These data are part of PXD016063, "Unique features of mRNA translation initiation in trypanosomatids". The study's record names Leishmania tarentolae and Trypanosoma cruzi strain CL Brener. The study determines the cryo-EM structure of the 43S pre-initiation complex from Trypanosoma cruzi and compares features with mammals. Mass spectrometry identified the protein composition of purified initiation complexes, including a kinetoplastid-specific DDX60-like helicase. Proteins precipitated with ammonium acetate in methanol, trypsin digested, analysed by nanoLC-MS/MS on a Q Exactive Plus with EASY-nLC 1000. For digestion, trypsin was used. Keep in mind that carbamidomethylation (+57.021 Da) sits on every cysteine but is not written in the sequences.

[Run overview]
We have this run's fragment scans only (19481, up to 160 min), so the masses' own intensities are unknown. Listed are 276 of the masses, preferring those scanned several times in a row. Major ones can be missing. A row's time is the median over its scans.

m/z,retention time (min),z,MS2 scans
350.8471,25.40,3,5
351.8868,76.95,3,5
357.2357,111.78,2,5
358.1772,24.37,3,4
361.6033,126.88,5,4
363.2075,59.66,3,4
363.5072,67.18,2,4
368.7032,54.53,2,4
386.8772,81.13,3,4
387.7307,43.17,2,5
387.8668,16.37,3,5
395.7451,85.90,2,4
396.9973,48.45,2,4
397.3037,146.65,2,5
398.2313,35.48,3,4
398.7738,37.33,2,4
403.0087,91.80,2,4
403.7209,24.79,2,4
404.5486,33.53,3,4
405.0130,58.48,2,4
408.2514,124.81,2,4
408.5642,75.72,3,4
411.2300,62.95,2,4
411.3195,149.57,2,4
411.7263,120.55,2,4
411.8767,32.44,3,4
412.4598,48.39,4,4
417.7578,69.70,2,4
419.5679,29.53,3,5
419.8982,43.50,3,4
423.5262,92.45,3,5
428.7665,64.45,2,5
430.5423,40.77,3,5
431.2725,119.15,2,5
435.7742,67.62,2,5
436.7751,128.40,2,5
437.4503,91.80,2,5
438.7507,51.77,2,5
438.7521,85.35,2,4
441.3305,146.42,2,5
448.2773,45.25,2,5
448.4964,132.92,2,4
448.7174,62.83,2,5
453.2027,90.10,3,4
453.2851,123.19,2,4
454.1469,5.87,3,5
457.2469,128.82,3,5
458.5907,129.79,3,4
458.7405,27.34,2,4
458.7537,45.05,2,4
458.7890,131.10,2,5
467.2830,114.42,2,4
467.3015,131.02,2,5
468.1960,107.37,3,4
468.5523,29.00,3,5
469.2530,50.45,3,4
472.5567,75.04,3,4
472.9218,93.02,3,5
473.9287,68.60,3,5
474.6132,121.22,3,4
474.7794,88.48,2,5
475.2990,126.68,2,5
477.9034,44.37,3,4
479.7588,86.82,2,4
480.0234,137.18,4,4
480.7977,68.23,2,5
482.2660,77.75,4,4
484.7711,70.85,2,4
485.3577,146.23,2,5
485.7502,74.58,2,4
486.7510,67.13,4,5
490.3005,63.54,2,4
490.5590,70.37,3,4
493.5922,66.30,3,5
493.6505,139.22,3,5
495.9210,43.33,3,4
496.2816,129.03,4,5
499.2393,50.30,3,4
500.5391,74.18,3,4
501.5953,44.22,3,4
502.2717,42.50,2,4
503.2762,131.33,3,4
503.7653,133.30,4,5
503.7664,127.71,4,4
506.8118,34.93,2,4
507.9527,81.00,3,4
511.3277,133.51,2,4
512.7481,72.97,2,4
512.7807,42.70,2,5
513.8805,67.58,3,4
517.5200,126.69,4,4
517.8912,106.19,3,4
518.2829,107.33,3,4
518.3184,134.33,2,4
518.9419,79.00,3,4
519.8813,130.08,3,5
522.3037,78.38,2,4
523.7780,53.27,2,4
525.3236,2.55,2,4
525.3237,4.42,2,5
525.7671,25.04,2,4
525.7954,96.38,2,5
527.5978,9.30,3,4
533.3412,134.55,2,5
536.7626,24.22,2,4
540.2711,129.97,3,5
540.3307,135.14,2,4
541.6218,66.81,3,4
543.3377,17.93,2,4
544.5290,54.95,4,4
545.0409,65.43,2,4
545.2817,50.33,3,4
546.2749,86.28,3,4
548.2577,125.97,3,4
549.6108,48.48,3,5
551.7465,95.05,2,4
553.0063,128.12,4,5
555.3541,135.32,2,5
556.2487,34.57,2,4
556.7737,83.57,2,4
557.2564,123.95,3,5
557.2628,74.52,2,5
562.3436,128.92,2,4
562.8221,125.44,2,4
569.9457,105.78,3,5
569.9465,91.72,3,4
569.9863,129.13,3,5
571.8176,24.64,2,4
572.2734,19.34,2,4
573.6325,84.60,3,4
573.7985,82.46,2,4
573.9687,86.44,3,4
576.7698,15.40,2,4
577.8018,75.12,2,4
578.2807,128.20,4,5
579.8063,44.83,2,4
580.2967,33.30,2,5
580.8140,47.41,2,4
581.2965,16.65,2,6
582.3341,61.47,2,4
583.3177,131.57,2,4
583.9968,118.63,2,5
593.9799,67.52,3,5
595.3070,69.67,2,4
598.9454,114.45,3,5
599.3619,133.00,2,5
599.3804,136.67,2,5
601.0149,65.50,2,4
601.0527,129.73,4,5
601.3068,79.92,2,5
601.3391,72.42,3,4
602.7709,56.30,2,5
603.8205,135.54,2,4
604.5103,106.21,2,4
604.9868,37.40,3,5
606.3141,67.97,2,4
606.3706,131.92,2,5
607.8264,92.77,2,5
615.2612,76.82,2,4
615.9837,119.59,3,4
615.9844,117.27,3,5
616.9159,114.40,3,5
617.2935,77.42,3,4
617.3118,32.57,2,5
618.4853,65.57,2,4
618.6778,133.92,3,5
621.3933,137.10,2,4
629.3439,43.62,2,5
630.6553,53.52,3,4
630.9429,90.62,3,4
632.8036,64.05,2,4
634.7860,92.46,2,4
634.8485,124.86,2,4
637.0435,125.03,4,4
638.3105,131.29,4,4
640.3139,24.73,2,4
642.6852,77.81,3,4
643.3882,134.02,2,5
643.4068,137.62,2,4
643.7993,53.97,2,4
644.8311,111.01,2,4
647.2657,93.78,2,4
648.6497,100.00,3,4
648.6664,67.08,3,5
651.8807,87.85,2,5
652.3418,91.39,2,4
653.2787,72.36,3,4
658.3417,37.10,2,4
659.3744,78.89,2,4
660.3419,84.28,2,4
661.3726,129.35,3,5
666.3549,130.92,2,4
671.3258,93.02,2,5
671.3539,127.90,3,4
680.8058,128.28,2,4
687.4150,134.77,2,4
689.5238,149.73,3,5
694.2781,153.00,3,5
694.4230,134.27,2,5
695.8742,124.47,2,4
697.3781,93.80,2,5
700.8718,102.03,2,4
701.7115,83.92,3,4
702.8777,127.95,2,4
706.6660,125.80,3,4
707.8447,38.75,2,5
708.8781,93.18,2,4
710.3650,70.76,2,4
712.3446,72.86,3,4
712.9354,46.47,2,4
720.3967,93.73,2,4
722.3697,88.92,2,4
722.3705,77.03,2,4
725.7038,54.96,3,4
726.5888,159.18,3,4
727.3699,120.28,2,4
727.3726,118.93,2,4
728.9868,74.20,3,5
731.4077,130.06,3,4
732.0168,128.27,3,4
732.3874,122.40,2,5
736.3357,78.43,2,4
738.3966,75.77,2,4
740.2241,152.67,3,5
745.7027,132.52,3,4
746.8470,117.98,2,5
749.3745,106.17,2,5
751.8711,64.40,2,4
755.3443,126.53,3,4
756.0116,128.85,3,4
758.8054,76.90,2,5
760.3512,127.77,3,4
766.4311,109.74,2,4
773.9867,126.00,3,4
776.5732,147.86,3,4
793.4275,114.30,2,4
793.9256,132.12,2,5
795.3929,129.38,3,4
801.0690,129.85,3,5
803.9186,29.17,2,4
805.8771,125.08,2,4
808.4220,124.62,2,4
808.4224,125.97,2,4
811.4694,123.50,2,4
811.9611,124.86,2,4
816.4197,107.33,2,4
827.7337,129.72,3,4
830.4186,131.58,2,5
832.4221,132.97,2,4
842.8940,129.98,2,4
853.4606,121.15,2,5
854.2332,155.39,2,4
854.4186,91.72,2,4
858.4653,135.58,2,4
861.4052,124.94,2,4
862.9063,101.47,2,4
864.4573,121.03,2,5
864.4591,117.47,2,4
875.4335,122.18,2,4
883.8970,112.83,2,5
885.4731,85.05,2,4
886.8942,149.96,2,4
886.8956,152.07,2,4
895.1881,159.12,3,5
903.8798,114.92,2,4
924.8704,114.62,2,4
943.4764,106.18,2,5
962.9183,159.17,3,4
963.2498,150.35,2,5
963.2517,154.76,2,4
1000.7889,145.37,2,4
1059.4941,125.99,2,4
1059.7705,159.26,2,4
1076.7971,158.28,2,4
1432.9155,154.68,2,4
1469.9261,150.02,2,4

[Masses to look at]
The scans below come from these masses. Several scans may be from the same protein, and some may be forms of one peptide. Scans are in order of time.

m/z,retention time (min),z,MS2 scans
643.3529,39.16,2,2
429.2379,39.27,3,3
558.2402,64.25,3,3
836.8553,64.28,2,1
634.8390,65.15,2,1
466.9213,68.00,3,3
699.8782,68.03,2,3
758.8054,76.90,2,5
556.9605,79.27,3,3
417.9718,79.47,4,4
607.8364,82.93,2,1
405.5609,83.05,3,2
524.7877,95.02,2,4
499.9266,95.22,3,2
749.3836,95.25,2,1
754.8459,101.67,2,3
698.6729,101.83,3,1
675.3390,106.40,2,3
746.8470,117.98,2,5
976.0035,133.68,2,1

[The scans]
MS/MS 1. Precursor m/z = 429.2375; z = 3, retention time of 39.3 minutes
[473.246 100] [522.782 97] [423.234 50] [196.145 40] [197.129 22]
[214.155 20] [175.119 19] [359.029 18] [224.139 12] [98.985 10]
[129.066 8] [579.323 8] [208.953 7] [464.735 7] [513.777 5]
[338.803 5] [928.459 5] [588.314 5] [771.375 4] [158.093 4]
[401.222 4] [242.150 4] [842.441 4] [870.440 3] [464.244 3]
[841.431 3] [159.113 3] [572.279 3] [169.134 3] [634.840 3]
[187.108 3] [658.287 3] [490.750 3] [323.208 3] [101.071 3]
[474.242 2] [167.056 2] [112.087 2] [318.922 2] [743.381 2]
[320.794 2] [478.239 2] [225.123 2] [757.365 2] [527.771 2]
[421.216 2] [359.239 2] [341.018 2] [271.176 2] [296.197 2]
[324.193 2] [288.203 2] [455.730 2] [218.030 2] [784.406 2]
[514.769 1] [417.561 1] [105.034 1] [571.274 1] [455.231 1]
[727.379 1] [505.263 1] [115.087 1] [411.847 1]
Candidates, best first:
1) QIVSGGRDNALR (99%)
Source protein: Activated protein kinase C receptor homolog (C3747_10g6, A0A2V2XEA6, Trypanosoma cruzi)
Assignments:
* 175.119 = y1
* 288.203 = y2
* 359.239 = y3
* 588.314 = y5
* 401.222 = y7²⁺
* 473.246 = y9²⁺
* 522.782 = y10²⁺
* 579.323 = y11²⁺
* 242.150 = b2
* 464.244 = b9²⁺
* 158.093 = y1-NH3
* 271.176 = y2-NH3
* 727.379 = y6-NH3
* 784.406 = y7-NH3
* 841.431 = y8-NH3
* 421.216 = y8-NH3²⁺
* 928.459 = y9-NH3
* 464.735 = y9-NH3²⁺
* 513.777 = y10-H2O²⁺
* 224.139 = b2-H2O
* 225.123 = b2-NH3
* 323.208 = b3-H2O
* 324.193 = b3-NH3
* 455.231 = b9-H2O²⁺
* 455.730 = b9-NH3²⁺
* 490.750 = b10-H2O²⁺
* 101.071 = a1
* 214.155 = a2
* 423.234 = p-H2O³⁺
* 159.113 = internal VS-CO
* 187.108 = internal VS
* 112.087 = immonium R-NH3
* 842.441 = y8-NH3 M+1

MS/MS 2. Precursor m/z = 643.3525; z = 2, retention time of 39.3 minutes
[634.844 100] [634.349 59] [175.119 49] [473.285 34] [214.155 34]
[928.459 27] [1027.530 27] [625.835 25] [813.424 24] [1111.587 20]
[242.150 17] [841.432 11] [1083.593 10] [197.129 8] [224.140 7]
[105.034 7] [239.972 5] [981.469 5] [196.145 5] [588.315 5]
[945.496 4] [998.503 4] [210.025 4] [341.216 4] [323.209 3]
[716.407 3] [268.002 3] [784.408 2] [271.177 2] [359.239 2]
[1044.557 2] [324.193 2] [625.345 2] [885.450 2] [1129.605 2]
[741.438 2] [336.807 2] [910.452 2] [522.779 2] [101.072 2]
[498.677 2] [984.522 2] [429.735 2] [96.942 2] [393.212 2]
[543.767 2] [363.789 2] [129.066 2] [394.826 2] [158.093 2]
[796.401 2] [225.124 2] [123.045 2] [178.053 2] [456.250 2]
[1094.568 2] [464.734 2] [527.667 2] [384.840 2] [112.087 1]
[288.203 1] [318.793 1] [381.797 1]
The same neutral mass as scan 1, at another charge and at about the same time. Recurring here: that scan's b2, y1, y2, y3, y5 and y10²⁺.
Candidates, best first:
1) QIVSGGRDNALR (99%)
Source protein: Activated protein kinase C receptor homolog (C3747_10g6, A0A2V2XEA6, Trypanosoma cruzi)
Assignments:
* 175.119 = y1
* 288.203 = y2
* 359.239 = y3
* 473.285 = y4
* 588.315 = y5
* 429.735 = y8²⁺
* 945.496 = y9
* 1044.557 = y10
* 522.779 = y10²⁺
* 242.150 = b2
* 341.216 = b3
* 813.424 = b8
* 998.503 = b10
* 1111.587 = b11
* 158.093 = y1-NH3
* 271.177 = y2-NH3
* 456.250 = y4-NH3
* 784.408 = y7-NH3
* 841.432 = y8-NH3
* 928.459 = y9-NH3
* 464.734 = y9-NH3²⁺
* 1027.530 = y10-NH3
* 224.140 = b2-H2O
* 225.124 = b2-NH3
* 323.209 = b3-H2O
* 324.193 = b3-NH3
* 796.401 = b8-NH3
* 910.452 = b9-NH3
* 981.469 = b10-NH3
* 1094.568 = b11-NH3
* 101.072 = a1
* 214.155 = a2
* 1083.593 = a11
* 634.349 = p-H2O²⁺
* 634.844 = p-NH3²⁺
* 112.087 = immonium R-NH3

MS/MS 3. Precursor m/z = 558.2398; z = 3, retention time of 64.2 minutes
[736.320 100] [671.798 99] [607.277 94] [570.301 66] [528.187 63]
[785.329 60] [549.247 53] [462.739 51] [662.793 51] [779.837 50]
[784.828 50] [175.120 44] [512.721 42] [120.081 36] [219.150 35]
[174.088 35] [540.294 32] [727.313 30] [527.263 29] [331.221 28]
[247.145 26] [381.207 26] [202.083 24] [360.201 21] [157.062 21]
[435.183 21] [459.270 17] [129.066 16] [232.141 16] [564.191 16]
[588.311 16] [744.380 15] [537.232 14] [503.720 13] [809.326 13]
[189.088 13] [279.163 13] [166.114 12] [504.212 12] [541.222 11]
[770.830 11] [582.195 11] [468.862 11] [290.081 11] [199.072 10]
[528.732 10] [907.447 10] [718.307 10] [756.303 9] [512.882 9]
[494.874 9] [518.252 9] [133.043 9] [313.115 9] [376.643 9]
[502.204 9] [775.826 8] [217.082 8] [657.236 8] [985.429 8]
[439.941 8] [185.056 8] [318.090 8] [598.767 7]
Candidates, best first:
1) NSEECEYGFPERR (99%)
Source protein: Activated protein kinase C receptor homolog (C3747_10g6, A0A2V2XEA6, Trypanosoma cruzi)
Assignments:
* 175.120 = y1
* 331.221 = y2
* 166.114 = y2²⁺
* 279.163 = y4²⁺
* 381.207 = y6²⁺
* 462.739 = y7²⁺
* 527.263 = y8²⁺
* 607.277 = y9²⁺
* 671.798 = y10²⁺
* 736.320 = y11²⁺
* 779.837 = y12²⁺
* 202.083 = b2
* 540.294 = y4-NH3
* 744.380 = y6-NH3
* 907.447 = y7-NH3
* 518.252 = y8-H2O²⁺
* 598.767 = y9-NH3²⁺
* 662.793 = y10-H2O²⁺
* 727.313 = y11-H2O²⁺
* 770.830 = y12-H2O²⁺
* 185.056 = b2-NH3
* 313.115 = b3-H2O
* 174.088 = a2
* 189.088 = internal SE-CO
* 199.072 = internal SE-H2O
* 217.082 = internal SE
* 290.081 = internal EC
* 120.081 = immonium F
* 133.043 = immonium C(cam)

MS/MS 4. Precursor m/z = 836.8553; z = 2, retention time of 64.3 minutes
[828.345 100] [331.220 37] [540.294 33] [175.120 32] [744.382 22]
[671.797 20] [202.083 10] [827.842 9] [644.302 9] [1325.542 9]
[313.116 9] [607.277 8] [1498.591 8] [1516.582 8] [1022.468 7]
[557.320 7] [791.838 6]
Same neutral mass as scan 3, at another charge and at about the same time. The peaks in common include scan 3's b2, y1, y2, y9²⁺ and y10²⁺.
Candidates, best first:
1) NSEECEYGFPERR (99%)
Source protein: Activated protein kinase C receptor homolog (C3747_10g6, A0A2V2XEA6, Trypanosoma cruzi)
Assignments:
* 175.120 = y1
* 331.220 = y2
* 557.320 = y4
* 607.277 = y9²⁺
* 671.797 = y10²⁺
* 202.083 = b2
* 1498.591 = b12
* 540.294 = y4-NH3
* 744.382 = y6-NH3
* 313.116 = b3-H2O
* 828.345 = p-NH3²⁺

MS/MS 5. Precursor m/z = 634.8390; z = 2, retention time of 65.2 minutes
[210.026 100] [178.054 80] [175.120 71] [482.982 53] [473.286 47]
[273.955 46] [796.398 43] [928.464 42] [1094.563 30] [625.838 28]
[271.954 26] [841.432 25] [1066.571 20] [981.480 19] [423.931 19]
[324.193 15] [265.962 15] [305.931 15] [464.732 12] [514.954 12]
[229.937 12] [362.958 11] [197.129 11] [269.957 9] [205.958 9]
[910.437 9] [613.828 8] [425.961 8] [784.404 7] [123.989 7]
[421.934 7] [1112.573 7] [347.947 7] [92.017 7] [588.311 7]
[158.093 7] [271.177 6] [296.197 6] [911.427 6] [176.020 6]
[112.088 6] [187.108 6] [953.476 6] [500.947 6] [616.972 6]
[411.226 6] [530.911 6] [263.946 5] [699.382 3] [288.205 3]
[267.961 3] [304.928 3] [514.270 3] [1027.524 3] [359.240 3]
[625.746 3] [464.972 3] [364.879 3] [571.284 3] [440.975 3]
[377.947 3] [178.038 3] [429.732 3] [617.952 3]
Against scan 2, this peptide measures about 17.03 Da lighter. Shared peaks include scan 2's y1, y2, y3, y4, y5 and y8²⁺. Shifted by that mass: that scan's b3 to 324.193, b8 to 796.398, b10 to 981.480, b11 to 1094.563.
Candidates, best first:
1) (pyro)-QIVSGGRDNALR (99%)
Source protein: Activated protein kinase C receptor homolog (C3747_10g6, A0A2V2XEA6, Trypanosoma cruzi)
Assignments:
* 175.120 = y1
* 288.205 = y2
* 359.240 = y3
* 473.286 = y4
* 588.311 = y5
* 429.732 = y8²⁺
* 324.193 = b3
* 411.226 = b4
* 796.398 = b8
* 910.437 = b9
* 981.480 = b10
* 1094.563 = b11
* 158.093 = y1-NH3
* 271.177 = y2-NH3
* 571.284 = y5-NH3
* 784.404 = y7-NH3
* 841.432 = y8-NH3
* 928.464 = y9-NH3
* 464.732 = y9-NH3²⁺
* 1027.524 = y10-NH3
* 514.270 = y10-NH3²⁺
* 197.129 = a2
* 296.197 = a3
* 1066.571 = a11
* 625.838 = p-H2O²⁺
* 187.108 = internal VS
* 112.088 = immonium R-NH3

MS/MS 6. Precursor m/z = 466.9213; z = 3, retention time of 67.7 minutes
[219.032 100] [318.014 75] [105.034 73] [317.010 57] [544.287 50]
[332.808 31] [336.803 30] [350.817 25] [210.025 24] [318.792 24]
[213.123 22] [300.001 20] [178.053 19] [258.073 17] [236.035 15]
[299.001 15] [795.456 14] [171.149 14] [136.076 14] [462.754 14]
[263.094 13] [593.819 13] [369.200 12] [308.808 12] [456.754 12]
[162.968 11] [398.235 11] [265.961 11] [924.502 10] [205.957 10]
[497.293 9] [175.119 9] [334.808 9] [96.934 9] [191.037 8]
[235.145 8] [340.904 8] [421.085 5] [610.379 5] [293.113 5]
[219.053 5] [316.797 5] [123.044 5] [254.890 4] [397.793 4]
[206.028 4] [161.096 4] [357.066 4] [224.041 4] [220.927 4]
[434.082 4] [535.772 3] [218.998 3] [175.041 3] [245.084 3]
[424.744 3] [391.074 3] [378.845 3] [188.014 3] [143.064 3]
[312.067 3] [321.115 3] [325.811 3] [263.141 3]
Candidates, best first:
1) (ac)-AVVYEGQLKGHR (99%)
Source protein: Activated protein kinase C receptor homolog (C3747_10g6, A0A2V2XEA6, Trypanosoma cruzi)
Assignments:
* 175.119 = y1
* 369.200 = y3
* 497.293 = y4
* 610.379 = y5
* 795.456 = y7
* 398.235 = y7²⁺
* 924.502 = y8
* 462.754 = y8²⁺
* 593.819 = y10²⁺
* 213.123 = b2
* 544.287 = b10²⁺
* 136.076 = immonium Y

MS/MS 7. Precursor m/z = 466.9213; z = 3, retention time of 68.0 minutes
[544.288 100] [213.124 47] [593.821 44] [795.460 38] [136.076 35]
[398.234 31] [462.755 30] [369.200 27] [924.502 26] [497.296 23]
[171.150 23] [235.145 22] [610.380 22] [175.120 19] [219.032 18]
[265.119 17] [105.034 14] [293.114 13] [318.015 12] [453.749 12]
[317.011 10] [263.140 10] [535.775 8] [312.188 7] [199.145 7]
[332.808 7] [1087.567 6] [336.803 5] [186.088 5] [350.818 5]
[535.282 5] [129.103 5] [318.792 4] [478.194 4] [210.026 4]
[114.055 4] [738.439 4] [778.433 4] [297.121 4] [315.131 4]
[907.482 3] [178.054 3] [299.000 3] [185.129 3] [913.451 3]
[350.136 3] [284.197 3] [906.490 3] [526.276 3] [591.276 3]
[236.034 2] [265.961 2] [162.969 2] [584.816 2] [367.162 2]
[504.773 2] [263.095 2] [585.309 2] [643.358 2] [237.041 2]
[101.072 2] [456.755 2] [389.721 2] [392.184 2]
Same precursor as scan 6 and at about the same time. The peaks in common include that scan's y3, y4, y5, y7, y7²⁺, y8, y8²⁺ and y10²⁺.
Candidates, best first:
1) (ac)-AVVYEGQLKGHR (99%)
Source protein: Activated protein kinase C receptor homolog (C3747_10g6, A0A2V2XEA6, Trypanosoma cruzi)
Assignments:
* 175.120 = y1
* 369.200 = y3
* 497.296 = y4
* 610.380 = y5
* 738.439 = y6
* 795.460 = y7
* 398.234 = y7²⁺
* 924.502 = y8
* 462.755 = y8²⁺
* 593.821 = y10²⁺
* 643.358 = y11²⁺
* 114.055 = b1
* 213.124 = b2
* 778.433 = y7-NH3
* 389.721 = y7-NH3²⁺
* 906.490 = y8-H2O
* 907.482 = y8-NH3
* 453.749 = y8-H2O²⁺
* 584.816 = y10-H2O²⁺
* 585.309 = y10-NH3²⁺
* 185.129 = a2
* 284.197 = a3
* 171.150 = internal VV-CO
* 186.088 = internal GQ
* 199.145 = internal VV
* 235.145 = internal VY-CO
* 263.140 = internal VY
* 265.119 = internal YE-CO
* 293.114 = internal YE
* 297.121 = internal EGQ-H2O
* 315.131 = internal EGQ
* 350.136 = internal YEG
* 392.184 = internal VYE
* 478.194 = internal YEGQ
* 101.072 = immonium Q
* 136.076 = immonium Y

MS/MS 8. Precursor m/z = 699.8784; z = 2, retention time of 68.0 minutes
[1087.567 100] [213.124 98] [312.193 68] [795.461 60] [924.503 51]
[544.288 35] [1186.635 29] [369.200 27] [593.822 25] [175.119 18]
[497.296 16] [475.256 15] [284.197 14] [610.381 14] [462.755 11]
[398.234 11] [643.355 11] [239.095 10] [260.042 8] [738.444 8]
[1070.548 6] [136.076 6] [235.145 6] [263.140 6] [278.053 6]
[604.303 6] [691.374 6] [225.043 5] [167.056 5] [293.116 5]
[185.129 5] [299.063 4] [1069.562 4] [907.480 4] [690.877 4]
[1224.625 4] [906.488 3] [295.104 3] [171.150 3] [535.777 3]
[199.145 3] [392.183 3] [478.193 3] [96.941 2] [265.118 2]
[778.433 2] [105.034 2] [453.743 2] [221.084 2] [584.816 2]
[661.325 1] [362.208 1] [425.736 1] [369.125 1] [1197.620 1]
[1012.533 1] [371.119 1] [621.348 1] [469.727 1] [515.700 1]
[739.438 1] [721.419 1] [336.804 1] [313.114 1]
Same neutral mass as scan 6, in a different charge state and at about the same time. Shared peaks include that scan's y3, y4, y5, y7, y7²⁺, y8, y8²⁺ and y10²⁺.
Candidates, best first:
1) (ac)-AVVYEGQLKGHR (99%)
Source protein: Activated protein kinase C receptor homolog (C3747_10g6, A0A2V2XEA6, Trypanosoma cruzi)
Assignments:
* 175.119 = y1
* 369.200 = y3
* 497.296 = y4
* 610.381 = y5
* 738.444 = y6
* 795.461 = y7
* 398.234 = y7²⁺
* 924.503 = y8
* 462.755 = y8²⁺
* 1186.635 = y10
* 593.822 = y10²⁺
* 643.355 = y11²⁺
* 213.124 = b2
* 312.193 = b3
* 475.256 = b4
* 604.303 = b5
* 661.325 = b6
* 721.419 = y6-NH3
* 778.433 = y7-NH3
* 906.488 = y8-H2O
* 907.480 = y8-NH3
* 584.816 = y10-H2O²⁺
* 1069.562 = b10-H2O
* 1070.548 = b10-NH3
* 535.777 = b10-NH3²⁺
* 185.129 = a2
* 284.197 = a3
* 690.877 = p-H2O²⁺
* 171.150 = internal VV-CO
* 199.145 = internal VV
* 235.145 = internal VY-CO
* 263.140 = internal VY
* 265.118 = internal YE-CO
* 293.116 = internal YE
* 362.208 = internal VVY
* 392.183 = internal VYE
* 478.193 = internal YEGQ
* 136.076 = immonium Y
* 691.374 = p-H2O²⁺ M+1

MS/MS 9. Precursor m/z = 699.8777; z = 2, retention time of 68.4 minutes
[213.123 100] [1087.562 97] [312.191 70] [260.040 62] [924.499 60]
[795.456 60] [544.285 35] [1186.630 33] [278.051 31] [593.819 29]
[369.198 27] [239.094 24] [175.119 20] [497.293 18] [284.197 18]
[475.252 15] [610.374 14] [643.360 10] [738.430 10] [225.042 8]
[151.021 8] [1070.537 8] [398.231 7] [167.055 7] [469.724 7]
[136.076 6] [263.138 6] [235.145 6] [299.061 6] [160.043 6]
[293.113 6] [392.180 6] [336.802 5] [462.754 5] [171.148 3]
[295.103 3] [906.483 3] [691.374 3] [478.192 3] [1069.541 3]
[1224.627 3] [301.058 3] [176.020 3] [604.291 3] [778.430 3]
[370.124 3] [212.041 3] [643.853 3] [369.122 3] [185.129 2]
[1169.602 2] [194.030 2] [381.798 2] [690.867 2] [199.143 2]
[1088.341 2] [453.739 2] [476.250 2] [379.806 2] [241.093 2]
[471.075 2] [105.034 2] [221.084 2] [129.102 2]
Same neutral mass as scan 6, in a different charge state. Recurring here: scan 6's y3, y4, y5, y7, y7²⁺, y8, y8²⁺ and y10²⁺.
Candidates, best first:
1) (ac)-AVVYEGQLKGHR (99%)
Source protein: Activated protein kinase C receptor homolog (C3747_10g6, A0A2V2XEA6, Trypanosoma cruzi)
Assignments:
* 175.119 = y1
* 369.198 = y3
* 497.293 = y4
* 610.374 = y5
* 738.430 = y6
* 795.456 = y7
* 398.231 = y7²⁺
* 924.499 = y8
* 462.754 = y8²⁺
* 1186.630 = y10
* 593.819 = y10²⁺
* 643.360 = y11²⁺
* 213.123 = b2
* 312.191 = b3
* 475.252 = b4
* 604.291 = b5
* 1087.562 = b10
* 544.285 = b10²⁺
* 1224.627 = b11
* 778.430 = y7-NH3
* 906.483 = y8-H2O
* 1069.541 = y9-H2O
* 1169.602 = y10-NH3
* 1070.537 = b10-NH3
* 185.129 = a2
* 284.197 = a3
* 690.867 = p-H2O²⁺
* 171.148 = internal VV-CO
* 199.143 = internal VV
* 235.145 = internal VY-CO
* 263.138 = internal VY
* 293.113 = internal YE
* 392.180 = internal VYE
* 478.192 = internal YEGQ
* 136.076 = immonium Y
* 691.374 = p-H2O²⁺ M+1

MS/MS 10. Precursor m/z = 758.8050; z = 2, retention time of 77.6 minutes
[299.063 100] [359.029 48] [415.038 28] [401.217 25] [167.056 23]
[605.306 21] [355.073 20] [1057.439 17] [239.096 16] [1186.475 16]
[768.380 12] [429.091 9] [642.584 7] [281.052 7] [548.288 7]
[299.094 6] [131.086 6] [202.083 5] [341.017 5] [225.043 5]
Candidates, best first:
1) NSEECEYGFPER (99%)
Source protein: Activated protein kinase C receptor homolog (C3747_10g6, A0A2V2XEA6, Trypanosoma cruzi)
Assignments:
* 401.217 = y3
* 548.288 = y4
* 605.306 = y5
* 768.380 = y6
* 1057.439 = y8
* 1186.475 = y9
* 202.083 = b2

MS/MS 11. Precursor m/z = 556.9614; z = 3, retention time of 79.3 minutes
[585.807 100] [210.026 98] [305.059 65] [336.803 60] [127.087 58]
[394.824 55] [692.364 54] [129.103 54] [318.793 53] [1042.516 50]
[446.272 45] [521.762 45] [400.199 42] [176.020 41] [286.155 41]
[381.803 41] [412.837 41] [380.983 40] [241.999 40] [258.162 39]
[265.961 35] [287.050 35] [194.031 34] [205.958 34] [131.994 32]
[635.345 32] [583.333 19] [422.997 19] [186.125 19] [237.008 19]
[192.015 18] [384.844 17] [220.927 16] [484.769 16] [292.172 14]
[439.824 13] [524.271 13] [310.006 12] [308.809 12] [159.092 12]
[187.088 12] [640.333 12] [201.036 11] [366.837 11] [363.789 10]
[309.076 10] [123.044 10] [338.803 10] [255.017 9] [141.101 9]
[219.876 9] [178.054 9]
Candidates, best first:
1) VWNVKGECLHTLGR (90%)
Source protein: Activated protein kinase C receptor homolog (C3747_10g6, A0A2V2XEA6, Trypanosoma cruzi)
Assignments:
* 446.272 = y4
* 583.333 = y5
* 292.172 = y5²⁺
* 1042.516 = y9
* 521.762 = y9²⁺
* 585.807 = y10²⁺
* 635.345 = y11²⁺
* 692.364 = y12²⁺
* 286.155 = b2
* 400.199 = b3
* 258.162 = a2
* 159.092 = immonium W

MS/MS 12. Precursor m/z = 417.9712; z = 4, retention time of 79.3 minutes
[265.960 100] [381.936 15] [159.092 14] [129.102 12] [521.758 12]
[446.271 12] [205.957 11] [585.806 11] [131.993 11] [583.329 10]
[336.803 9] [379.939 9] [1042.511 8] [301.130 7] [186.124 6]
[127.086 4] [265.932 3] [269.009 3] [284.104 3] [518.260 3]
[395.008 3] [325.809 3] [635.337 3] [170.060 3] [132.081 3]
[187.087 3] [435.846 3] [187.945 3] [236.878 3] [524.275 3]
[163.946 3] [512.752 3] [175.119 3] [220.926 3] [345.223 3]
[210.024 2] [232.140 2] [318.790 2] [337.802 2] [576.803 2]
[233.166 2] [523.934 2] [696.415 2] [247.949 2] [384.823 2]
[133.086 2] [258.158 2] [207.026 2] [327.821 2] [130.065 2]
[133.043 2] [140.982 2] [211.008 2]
The same neutral mass as scan 11, in a different charge state and at about the same time. Recurring here: scan 11's y4, y5, y9, y9²⁺, y10²⁺ and y11²⁺.
Candidates, best first:
1) VWNVKGECLHTLGR (99%)
Source protein: Activated protein kinase C receptor homolog (C3747_10g6, A0A2V2XEA6, Trypanosoma cruzi)
Assignments:
* 175.119 = y1
* 232.140 = y2
* 345.223 = y3
* 446.271 = y4
* 583.329 = y5
* 696.415 = y6
* 1042.511 = y9
* 521.758 = y9²⁺
* 585.806 = y10²⁺
* 635.337 = y11²⁺
* 523.934 = y13³⁺
* 512.752 = y9-H2O²⁺
* 576.803 = y10-H2O²⁺
* 258.158 = a2
* 133.043 = immonium C(cam)
* 159.092 = immonium W

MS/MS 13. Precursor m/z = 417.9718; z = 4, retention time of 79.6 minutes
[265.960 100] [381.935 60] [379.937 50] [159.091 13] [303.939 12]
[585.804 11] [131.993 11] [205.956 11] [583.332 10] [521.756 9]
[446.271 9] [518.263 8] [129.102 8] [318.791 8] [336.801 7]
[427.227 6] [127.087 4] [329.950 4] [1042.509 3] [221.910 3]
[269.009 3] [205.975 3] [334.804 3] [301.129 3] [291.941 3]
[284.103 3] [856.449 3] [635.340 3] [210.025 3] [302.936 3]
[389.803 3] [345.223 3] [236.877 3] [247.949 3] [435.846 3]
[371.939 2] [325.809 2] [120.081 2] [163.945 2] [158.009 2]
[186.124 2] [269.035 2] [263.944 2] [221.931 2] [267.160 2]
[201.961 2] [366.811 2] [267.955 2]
Same precursor as scan 12 and at about the same time. Recurring here: that scan's y3, y4, y5, y9, y9²⁺, y10²⁺ and y11²⁺.
Candidates, best first:
1) VWNVKGECLHTLGR (99%)
Source protein: Activated protein kinase C receptor homolog (C3747_10g6, A0A2V2XEA6, Trypanosoma cruzi)
Assignments:
* 345.223 = y3
* 446.271 = y4
* 583.332 = y5
* 856.449 = y7
* 1042.509 = y9
* 521.756 = y9²⁺
* 585.804 = y10²⁺
* 635.340 = y11²⁺
* 159.091 = immonium W

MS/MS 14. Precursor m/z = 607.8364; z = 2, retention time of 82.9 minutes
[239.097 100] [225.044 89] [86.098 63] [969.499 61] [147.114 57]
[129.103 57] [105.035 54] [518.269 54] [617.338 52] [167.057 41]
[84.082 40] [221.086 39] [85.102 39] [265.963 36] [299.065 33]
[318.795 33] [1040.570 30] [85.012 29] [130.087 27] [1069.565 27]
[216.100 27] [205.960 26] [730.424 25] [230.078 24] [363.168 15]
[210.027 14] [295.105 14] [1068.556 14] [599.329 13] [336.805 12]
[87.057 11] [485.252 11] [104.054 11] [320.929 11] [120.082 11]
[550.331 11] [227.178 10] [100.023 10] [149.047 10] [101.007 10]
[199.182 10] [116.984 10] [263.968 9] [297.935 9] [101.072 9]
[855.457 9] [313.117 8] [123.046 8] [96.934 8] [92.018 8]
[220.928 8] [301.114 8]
Candidates, best first:
1) DNALRVWNVK (99%)
Source protein: Activated protein kinase C receptor homolog (C3747_10g6, A0A2V2XEA6, Trypanosoma cruzi)
Assignments:
* 147.114 = y1
* 550.331 = y9²⁺
* 230.078 = b2
* 301.114 = b3
* 855.457 = b7
* 969.499 = b8
* 485.252 = b8²⁺
* 1068.556 = b9
* 129.103 = y1-H2O
* 130.087 = y1-NH3
* 1040.570 = a9
* 599.329 = p-NH3²⁺
* 84.082 = immonium K-NH3
* 86.098 = immonium L/I
* 87.057 = immonium N

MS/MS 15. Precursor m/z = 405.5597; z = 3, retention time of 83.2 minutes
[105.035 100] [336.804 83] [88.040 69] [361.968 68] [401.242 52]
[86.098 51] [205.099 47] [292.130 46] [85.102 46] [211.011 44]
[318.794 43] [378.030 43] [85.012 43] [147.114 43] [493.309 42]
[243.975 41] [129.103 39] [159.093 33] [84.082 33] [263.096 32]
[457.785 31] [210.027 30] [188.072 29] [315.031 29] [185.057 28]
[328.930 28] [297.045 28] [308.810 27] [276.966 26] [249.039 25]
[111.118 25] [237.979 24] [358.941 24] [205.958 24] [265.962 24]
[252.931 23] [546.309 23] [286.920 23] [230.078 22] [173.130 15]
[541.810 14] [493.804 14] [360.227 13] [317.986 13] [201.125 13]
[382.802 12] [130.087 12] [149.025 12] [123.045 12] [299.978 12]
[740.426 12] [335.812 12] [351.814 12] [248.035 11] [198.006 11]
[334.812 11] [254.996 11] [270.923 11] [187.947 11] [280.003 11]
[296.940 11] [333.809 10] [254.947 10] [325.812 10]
Candidates, best first:
1) DNALRVWNVK (99%)
Source protein: Activated protein kinase C receptor homolog (C3747_10g6, A0A2V2XEA6, Trypanosoma cruzi)
Assignments:
* 147.114 = y1
* 360.227 = y3
* 546.309 = y4
* 401.242 = y6²⁺
* 457.785 = y7²⁺
* 493.309 = y8²⁺
* 230.078 = b2
* 129.103 = y1-H2O
* 130.087 = y1-NH3
* 541.810 = y9-NH3²⁺
* 88.040 = a1
* 84.082 = immonium K-NH3
* 86.098 = immonium L/I
* 159.093 = immonium W

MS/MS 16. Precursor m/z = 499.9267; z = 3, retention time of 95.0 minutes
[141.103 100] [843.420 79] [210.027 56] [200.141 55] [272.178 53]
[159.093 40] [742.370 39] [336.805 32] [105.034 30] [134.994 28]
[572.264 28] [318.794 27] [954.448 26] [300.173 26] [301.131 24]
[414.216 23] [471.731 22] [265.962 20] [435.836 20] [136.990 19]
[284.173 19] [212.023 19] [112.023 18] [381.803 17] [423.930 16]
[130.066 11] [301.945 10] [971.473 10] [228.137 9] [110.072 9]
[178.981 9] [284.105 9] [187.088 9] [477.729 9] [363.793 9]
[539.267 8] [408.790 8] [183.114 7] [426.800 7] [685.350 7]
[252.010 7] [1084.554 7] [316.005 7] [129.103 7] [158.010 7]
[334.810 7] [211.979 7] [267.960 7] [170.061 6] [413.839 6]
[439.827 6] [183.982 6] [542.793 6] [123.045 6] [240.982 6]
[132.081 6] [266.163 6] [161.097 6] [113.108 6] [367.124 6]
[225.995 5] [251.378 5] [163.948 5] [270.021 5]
Candidates, best first:
1) LWNLQTGLCQHK (99%)
Source protein: Activated protein kinase C receptor homolog (C3747_10g6, A0A2V2XEA6, Trypanosoma cruzi)
Assignments:
* 284.173 = y2
* 572.264 = y4
* 685.350 = y5
* 742.370 = y6
* 843.420 = y7
* 971.473 = y8
* 1084.554 = y9
* 300.173 = b2
* 414.216 = b3
* 129.103 = y1-H2O
* 266.163 = y2-H2O
* 954.448 = y8-NH3
* 477.729 = y8-NH3²⁺
* 272.178 = a2
* 110.072 = immonium H
* 159.093 = immonium W

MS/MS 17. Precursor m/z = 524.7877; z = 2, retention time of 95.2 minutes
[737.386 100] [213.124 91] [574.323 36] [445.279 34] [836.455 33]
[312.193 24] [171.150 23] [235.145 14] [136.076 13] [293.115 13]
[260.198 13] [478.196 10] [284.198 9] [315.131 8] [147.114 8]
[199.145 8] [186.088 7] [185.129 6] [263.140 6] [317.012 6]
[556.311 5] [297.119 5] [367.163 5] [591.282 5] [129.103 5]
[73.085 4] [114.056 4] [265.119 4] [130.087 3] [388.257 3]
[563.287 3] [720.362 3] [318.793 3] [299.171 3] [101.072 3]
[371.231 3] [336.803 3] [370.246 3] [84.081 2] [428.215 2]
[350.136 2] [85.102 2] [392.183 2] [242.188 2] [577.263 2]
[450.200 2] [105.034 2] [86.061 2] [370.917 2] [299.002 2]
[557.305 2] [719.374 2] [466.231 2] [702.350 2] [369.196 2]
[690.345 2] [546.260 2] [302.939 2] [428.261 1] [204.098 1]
Against scan 9, this peptide measures about 350.18 Da lighter. The peaks in common include scan 9's b2 and b3. Moved by the same mass: scan 9's y4 to 147.114 (y1 here), y5 to 260.198 (y2 here), y6 to 388.257 (y3 here), y7 to 445.279 (y4 here), y8 to 574.323 (y5 here).
Candidates, best first:
1) (ac)-AVVYEGQLK (99%)
Source protein: Activated protein kinase C receptor homolog (C3747_10g6, A0A2V2XEA6, Trypanosoma cruzi)
Assignments:
* 147.114 = y1
* 260.198 = y2
* 388.257 = y3
* 445.279 = y4
* 574.323 = y5
* 737.386 = y6
* 369.196 = y6²⁺
* 836.455 = y7
* 114.056 = b1
* 213.124 = b2
* 312.193 = b3
* 129.103 = y1-H2O
* 130.087 = y1-NH3
* 242.188 = y2-H2O
* 370.246 = y3-H2O
* 371.231 = y3-NH3
* 556.311 = y5-H2O
* 719.374 = y6-H2O
* 720.362 = y6-NH3
* 86.061 = a1
* 185.129 = a2
* 284.198 = a3
* 171.150 = internal VV-CO
* 186.088 = internal GQ
* 199.145 = internal VV
* 235.145 = internal VY-CO
* 263.140 = internal VY
* 265.119 = internal YE-CO
* 293.115 = internal YE
* 297.119 = internal EGQ-H2O
* 299.171 = internal GQL
* 315.131 = internal EGQ
* 350.136 = internal YEG
* 392.183 = internal VYE
* 428.215 = internal EGQL
* 478.196 = internal YEGQ
* 84.081 = immonium K-NH3
* 101.072 = immonium Q
* 136.076 = immonium Y

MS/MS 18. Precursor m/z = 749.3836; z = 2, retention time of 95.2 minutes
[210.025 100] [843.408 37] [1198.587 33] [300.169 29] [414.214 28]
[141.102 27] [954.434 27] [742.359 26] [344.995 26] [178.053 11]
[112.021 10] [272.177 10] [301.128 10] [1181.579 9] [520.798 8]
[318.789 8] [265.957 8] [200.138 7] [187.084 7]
The same neutral mass as scan 16, in a different charge state and at about the same time. The peaks in common include that scan's b2, b3, y6 and y7.
Candidates, best first:
1) LWNLQTGLCQHK (90%)
Source protein: Activated protein kinase C receptor homolog (C3747_10g6, A0A2V2XEA6, Trypanosoma cruzi)
Assignments:
* 742.359 = y6
* 843.408 = y7
* 1198.587 = y10
* 300.169 = b2
* 414.214 = b3
* 954.434 = y8-NH3
* 1181.579 = y10-NH3
* 272.177 = a2
* 301.128 = internal WN

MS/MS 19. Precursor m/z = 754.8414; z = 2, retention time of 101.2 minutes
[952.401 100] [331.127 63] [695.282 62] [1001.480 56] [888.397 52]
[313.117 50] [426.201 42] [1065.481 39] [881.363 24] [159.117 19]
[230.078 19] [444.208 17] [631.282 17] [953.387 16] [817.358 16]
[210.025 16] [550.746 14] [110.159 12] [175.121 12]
Candidates, best first:
1) DNTLIAWGSNM(ox)DR (99%)
Source protein: Activated protein kinase C receptor homolog (C3747_10g6, A0A2V2XEA6, Trypanosoma cruzi)
Assignments:
* 175.121 = y1
* 695.282 = y6
* 881.363 = y7
* 952.401 = y8
* 1065.481 = y9
* 230.078 = b2
* 331.127 = b3
* 444.208 = b4
* 631.282 = y6-CH4SO
* 888.397 = y8-CH4SO
* 1001.480 = y9-CH4SO
* 313.117 = b3-H2O
* 426.201 = b4-H2O

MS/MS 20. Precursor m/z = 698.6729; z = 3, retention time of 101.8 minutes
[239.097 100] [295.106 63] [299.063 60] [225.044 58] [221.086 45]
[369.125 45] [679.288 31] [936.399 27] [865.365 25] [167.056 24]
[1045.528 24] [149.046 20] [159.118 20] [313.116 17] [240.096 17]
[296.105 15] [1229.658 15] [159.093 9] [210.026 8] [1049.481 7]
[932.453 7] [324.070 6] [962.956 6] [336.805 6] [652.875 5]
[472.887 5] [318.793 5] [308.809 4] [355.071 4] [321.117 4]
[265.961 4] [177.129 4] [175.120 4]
Candidates, best first:
1) AVSTSRDNTLIAWGSNMDR (90%)
Source protein: Activated protein kinase C receptor homolog (C3747_10g6, A0A2V2XEA6, Trypanosoma cruzi)
Assignments:
* 175.120 = y1
* 679.288 = y6
* 865.365 = y7
* 936.399 = y8
* 1049.481 = y9
* 932.453 = b9
* 1045.528 = b10
* 1229.658 = b12
* 159.093 = immonium W

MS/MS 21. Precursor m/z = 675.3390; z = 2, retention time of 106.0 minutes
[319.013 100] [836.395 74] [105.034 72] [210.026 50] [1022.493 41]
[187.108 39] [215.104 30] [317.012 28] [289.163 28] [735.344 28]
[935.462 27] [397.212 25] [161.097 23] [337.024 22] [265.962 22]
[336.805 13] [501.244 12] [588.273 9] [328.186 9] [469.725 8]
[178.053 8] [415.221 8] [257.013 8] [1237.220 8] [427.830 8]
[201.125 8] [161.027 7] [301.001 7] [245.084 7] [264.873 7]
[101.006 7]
Candidates, best first:
1) DVLSVTFSPDNR (99%)
Source protein: Activated protein kinase C receptor homolog (C3747_10g6, A0A2V2XEA6, Trypanosoma cruzi)
Assignments:
* 289.163 = y2
* 501.244 = y4
* 588.273 = y5
* 735.344 = y6
* 836.395 = y7
* 935.462 = y8
* 1022.493 = y9
* 215.104 = b2
* 328.186 = b3
* 415.221 = b4
* 397.212 = b4-H2O
* 187.108 = a2
* 201.125 = internal LS

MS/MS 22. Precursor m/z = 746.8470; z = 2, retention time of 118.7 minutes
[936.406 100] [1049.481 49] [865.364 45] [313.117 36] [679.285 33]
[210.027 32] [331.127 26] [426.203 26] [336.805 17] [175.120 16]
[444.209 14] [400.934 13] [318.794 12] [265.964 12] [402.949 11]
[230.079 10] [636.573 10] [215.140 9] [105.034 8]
Against scan 19, this peptide measures about 15.99 Da lighter. Recurring here: scan 19's b2, b3, b4 and y1. Shifted by that mass: that scan's y6 to 679.285, y7 to 865.364, y8 to 936.406, y9 to 1049.481.
Candidates, best first:
1) DNTLIAWGSNMDR (99%)
Source protein: Activated protein kinase C receptor homolog (C3747_10g6, A0A2V2XEA6, Trypanosoma cruzi)
Assignments:
* 175.120 = y1
* 679.285 = y6
* 865.364 = y7
* 936.406 = y8
* 1049.481 = y9
* 230.079 = b2
* 331.127 = b3
* 444.209 = b4
* 313.117 = b3-H2O
* 426.203 = b4-H2O
* 215.140 = internal TL

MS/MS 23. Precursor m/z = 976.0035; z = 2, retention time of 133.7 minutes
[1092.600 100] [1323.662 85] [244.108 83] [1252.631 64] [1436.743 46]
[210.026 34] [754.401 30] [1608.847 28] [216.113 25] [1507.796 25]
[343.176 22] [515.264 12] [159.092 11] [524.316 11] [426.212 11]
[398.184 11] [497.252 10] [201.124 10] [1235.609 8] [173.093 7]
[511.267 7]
Candidates, best first:
1) GWVTALACPQITETYIK (99%)
Source protein: Activated protein kinase C receptor homolog (C3747_10g6, A0A2V2XEA6, Trypanosoma cruzi)
Assignments:
* 524.316 = y4
* 754.401 = y6
* 1092.600 = y9
* 1252.631 = y10
* 1323.662 = y11
* 1436.743 = y12
* 1507.796 = y13
* 1608.847 = y14
* 244.108 = b2
* 343.176 = b3
* 515.264 = b5
* 1235.609 = y10-NH3
* 426.212 = b4-H2O
* 497.252 = b5-H2O
* 216.113 = a2
* 173.093 = internal TA
* 201.124 = internal VT
* 159.092 = immonium W

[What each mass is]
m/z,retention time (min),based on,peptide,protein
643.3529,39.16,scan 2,QIVSGGRDNALR,Activated protein kinase C receptor homolog (A0A2V2XEA6)
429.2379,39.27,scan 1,QIVSGGRDNALR,Activated protein kinase C receptor homolog (A0A2V2XEA6)
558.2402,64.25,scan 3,NSEECEYGFPERR,Activated protein kinase C receptor homolog (A0A2V2XEA6)
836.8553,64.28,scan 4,NSEECEYGFPERR,Activated protein kinase C receptor homolog (A0A2V2XEA6)
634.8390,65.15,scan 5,(pyro)-QIVSGGRDNALR,Activated protein kinase C receptor homolog (A0A2V2XEA6)
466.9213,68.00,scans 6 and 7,(ac)-AVVYEGQLKGHR,Activated protein kinase C receptor homolog (A0A2V2XEA6)
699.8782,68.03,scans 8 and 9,(ac)-AVVYEGQLKGHR,Activated protein kinase C receptor homolog (A0A2V2XEA6)
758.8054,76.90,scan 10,NSEECEYGFPER,Activated protein kinase C receptor homolog (A0A2V2XEA6)
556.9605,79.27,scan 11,VWNVKGECLHTLGR,Activated protein kinase C receptor homolog (A0A2V2XEA6)
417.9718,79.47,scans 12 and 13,VWNVKGECLHTLGR,Activated protein kinase C receptor homolog (A0A2V2XEA6)
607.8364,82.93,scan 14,DNALRVWNVK,Activated protein kinase C receptor homolog (A0A2V2XEA6)
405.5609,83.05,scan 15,DNALRVWNVK,Activated protein kinase C receptor homolog (A0A2V2XEA6)
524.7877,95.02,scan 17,(ac)-AVVYEGQLK,Activated protein kinase C receptor homolog (A0A2V2XEA6)
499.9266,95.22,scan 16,LWNLQTGLCQHK,Activated protein kinase C receptor homolog (A0A2V2XEA6)
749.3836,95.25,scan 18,LWNLQTGLCQHK,Activated protein kinase C receptor homolog (A0A2V2XEA6)
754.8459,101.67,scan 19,DNTLIAWGSNM(ox)DR,Activated protein kinase C receptor homolog (A0A2V2XEA6)
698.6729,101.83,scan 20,AVSTSRDNTLIAWGSNMDR,Activated protein kinase C receptor homolog (A0A2V2XEA6)
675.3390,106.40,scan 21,DVLSVTFSPDNR,Activated protein kinase C receptor homolog (A0A2V2XEA6)
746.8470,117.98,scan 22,DNTLIAWGSNMDR,Activated protein kinase C receptor homolog (A0A2V2XEA6)
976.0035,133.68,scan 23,GWVTALACPQITETYIK,Activated protein kinase C receptor homolog (A0A2V2XEA6)

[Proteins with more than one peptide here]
- Scans 1, 2, 3, 4, 5, 6, 7, 8, 9, 10, 11, 12, 13, 14, 15, 16, 17, 18, 19, 20, 21, 22 and 23: 12 peptides of Activated protein kinase C receptor homolog (C3747_10g6, A0A2V2XEA6, Trypanosoma cruzi). These scans cover residues 2-62, 93-104 and 111-148 of its 318 residues.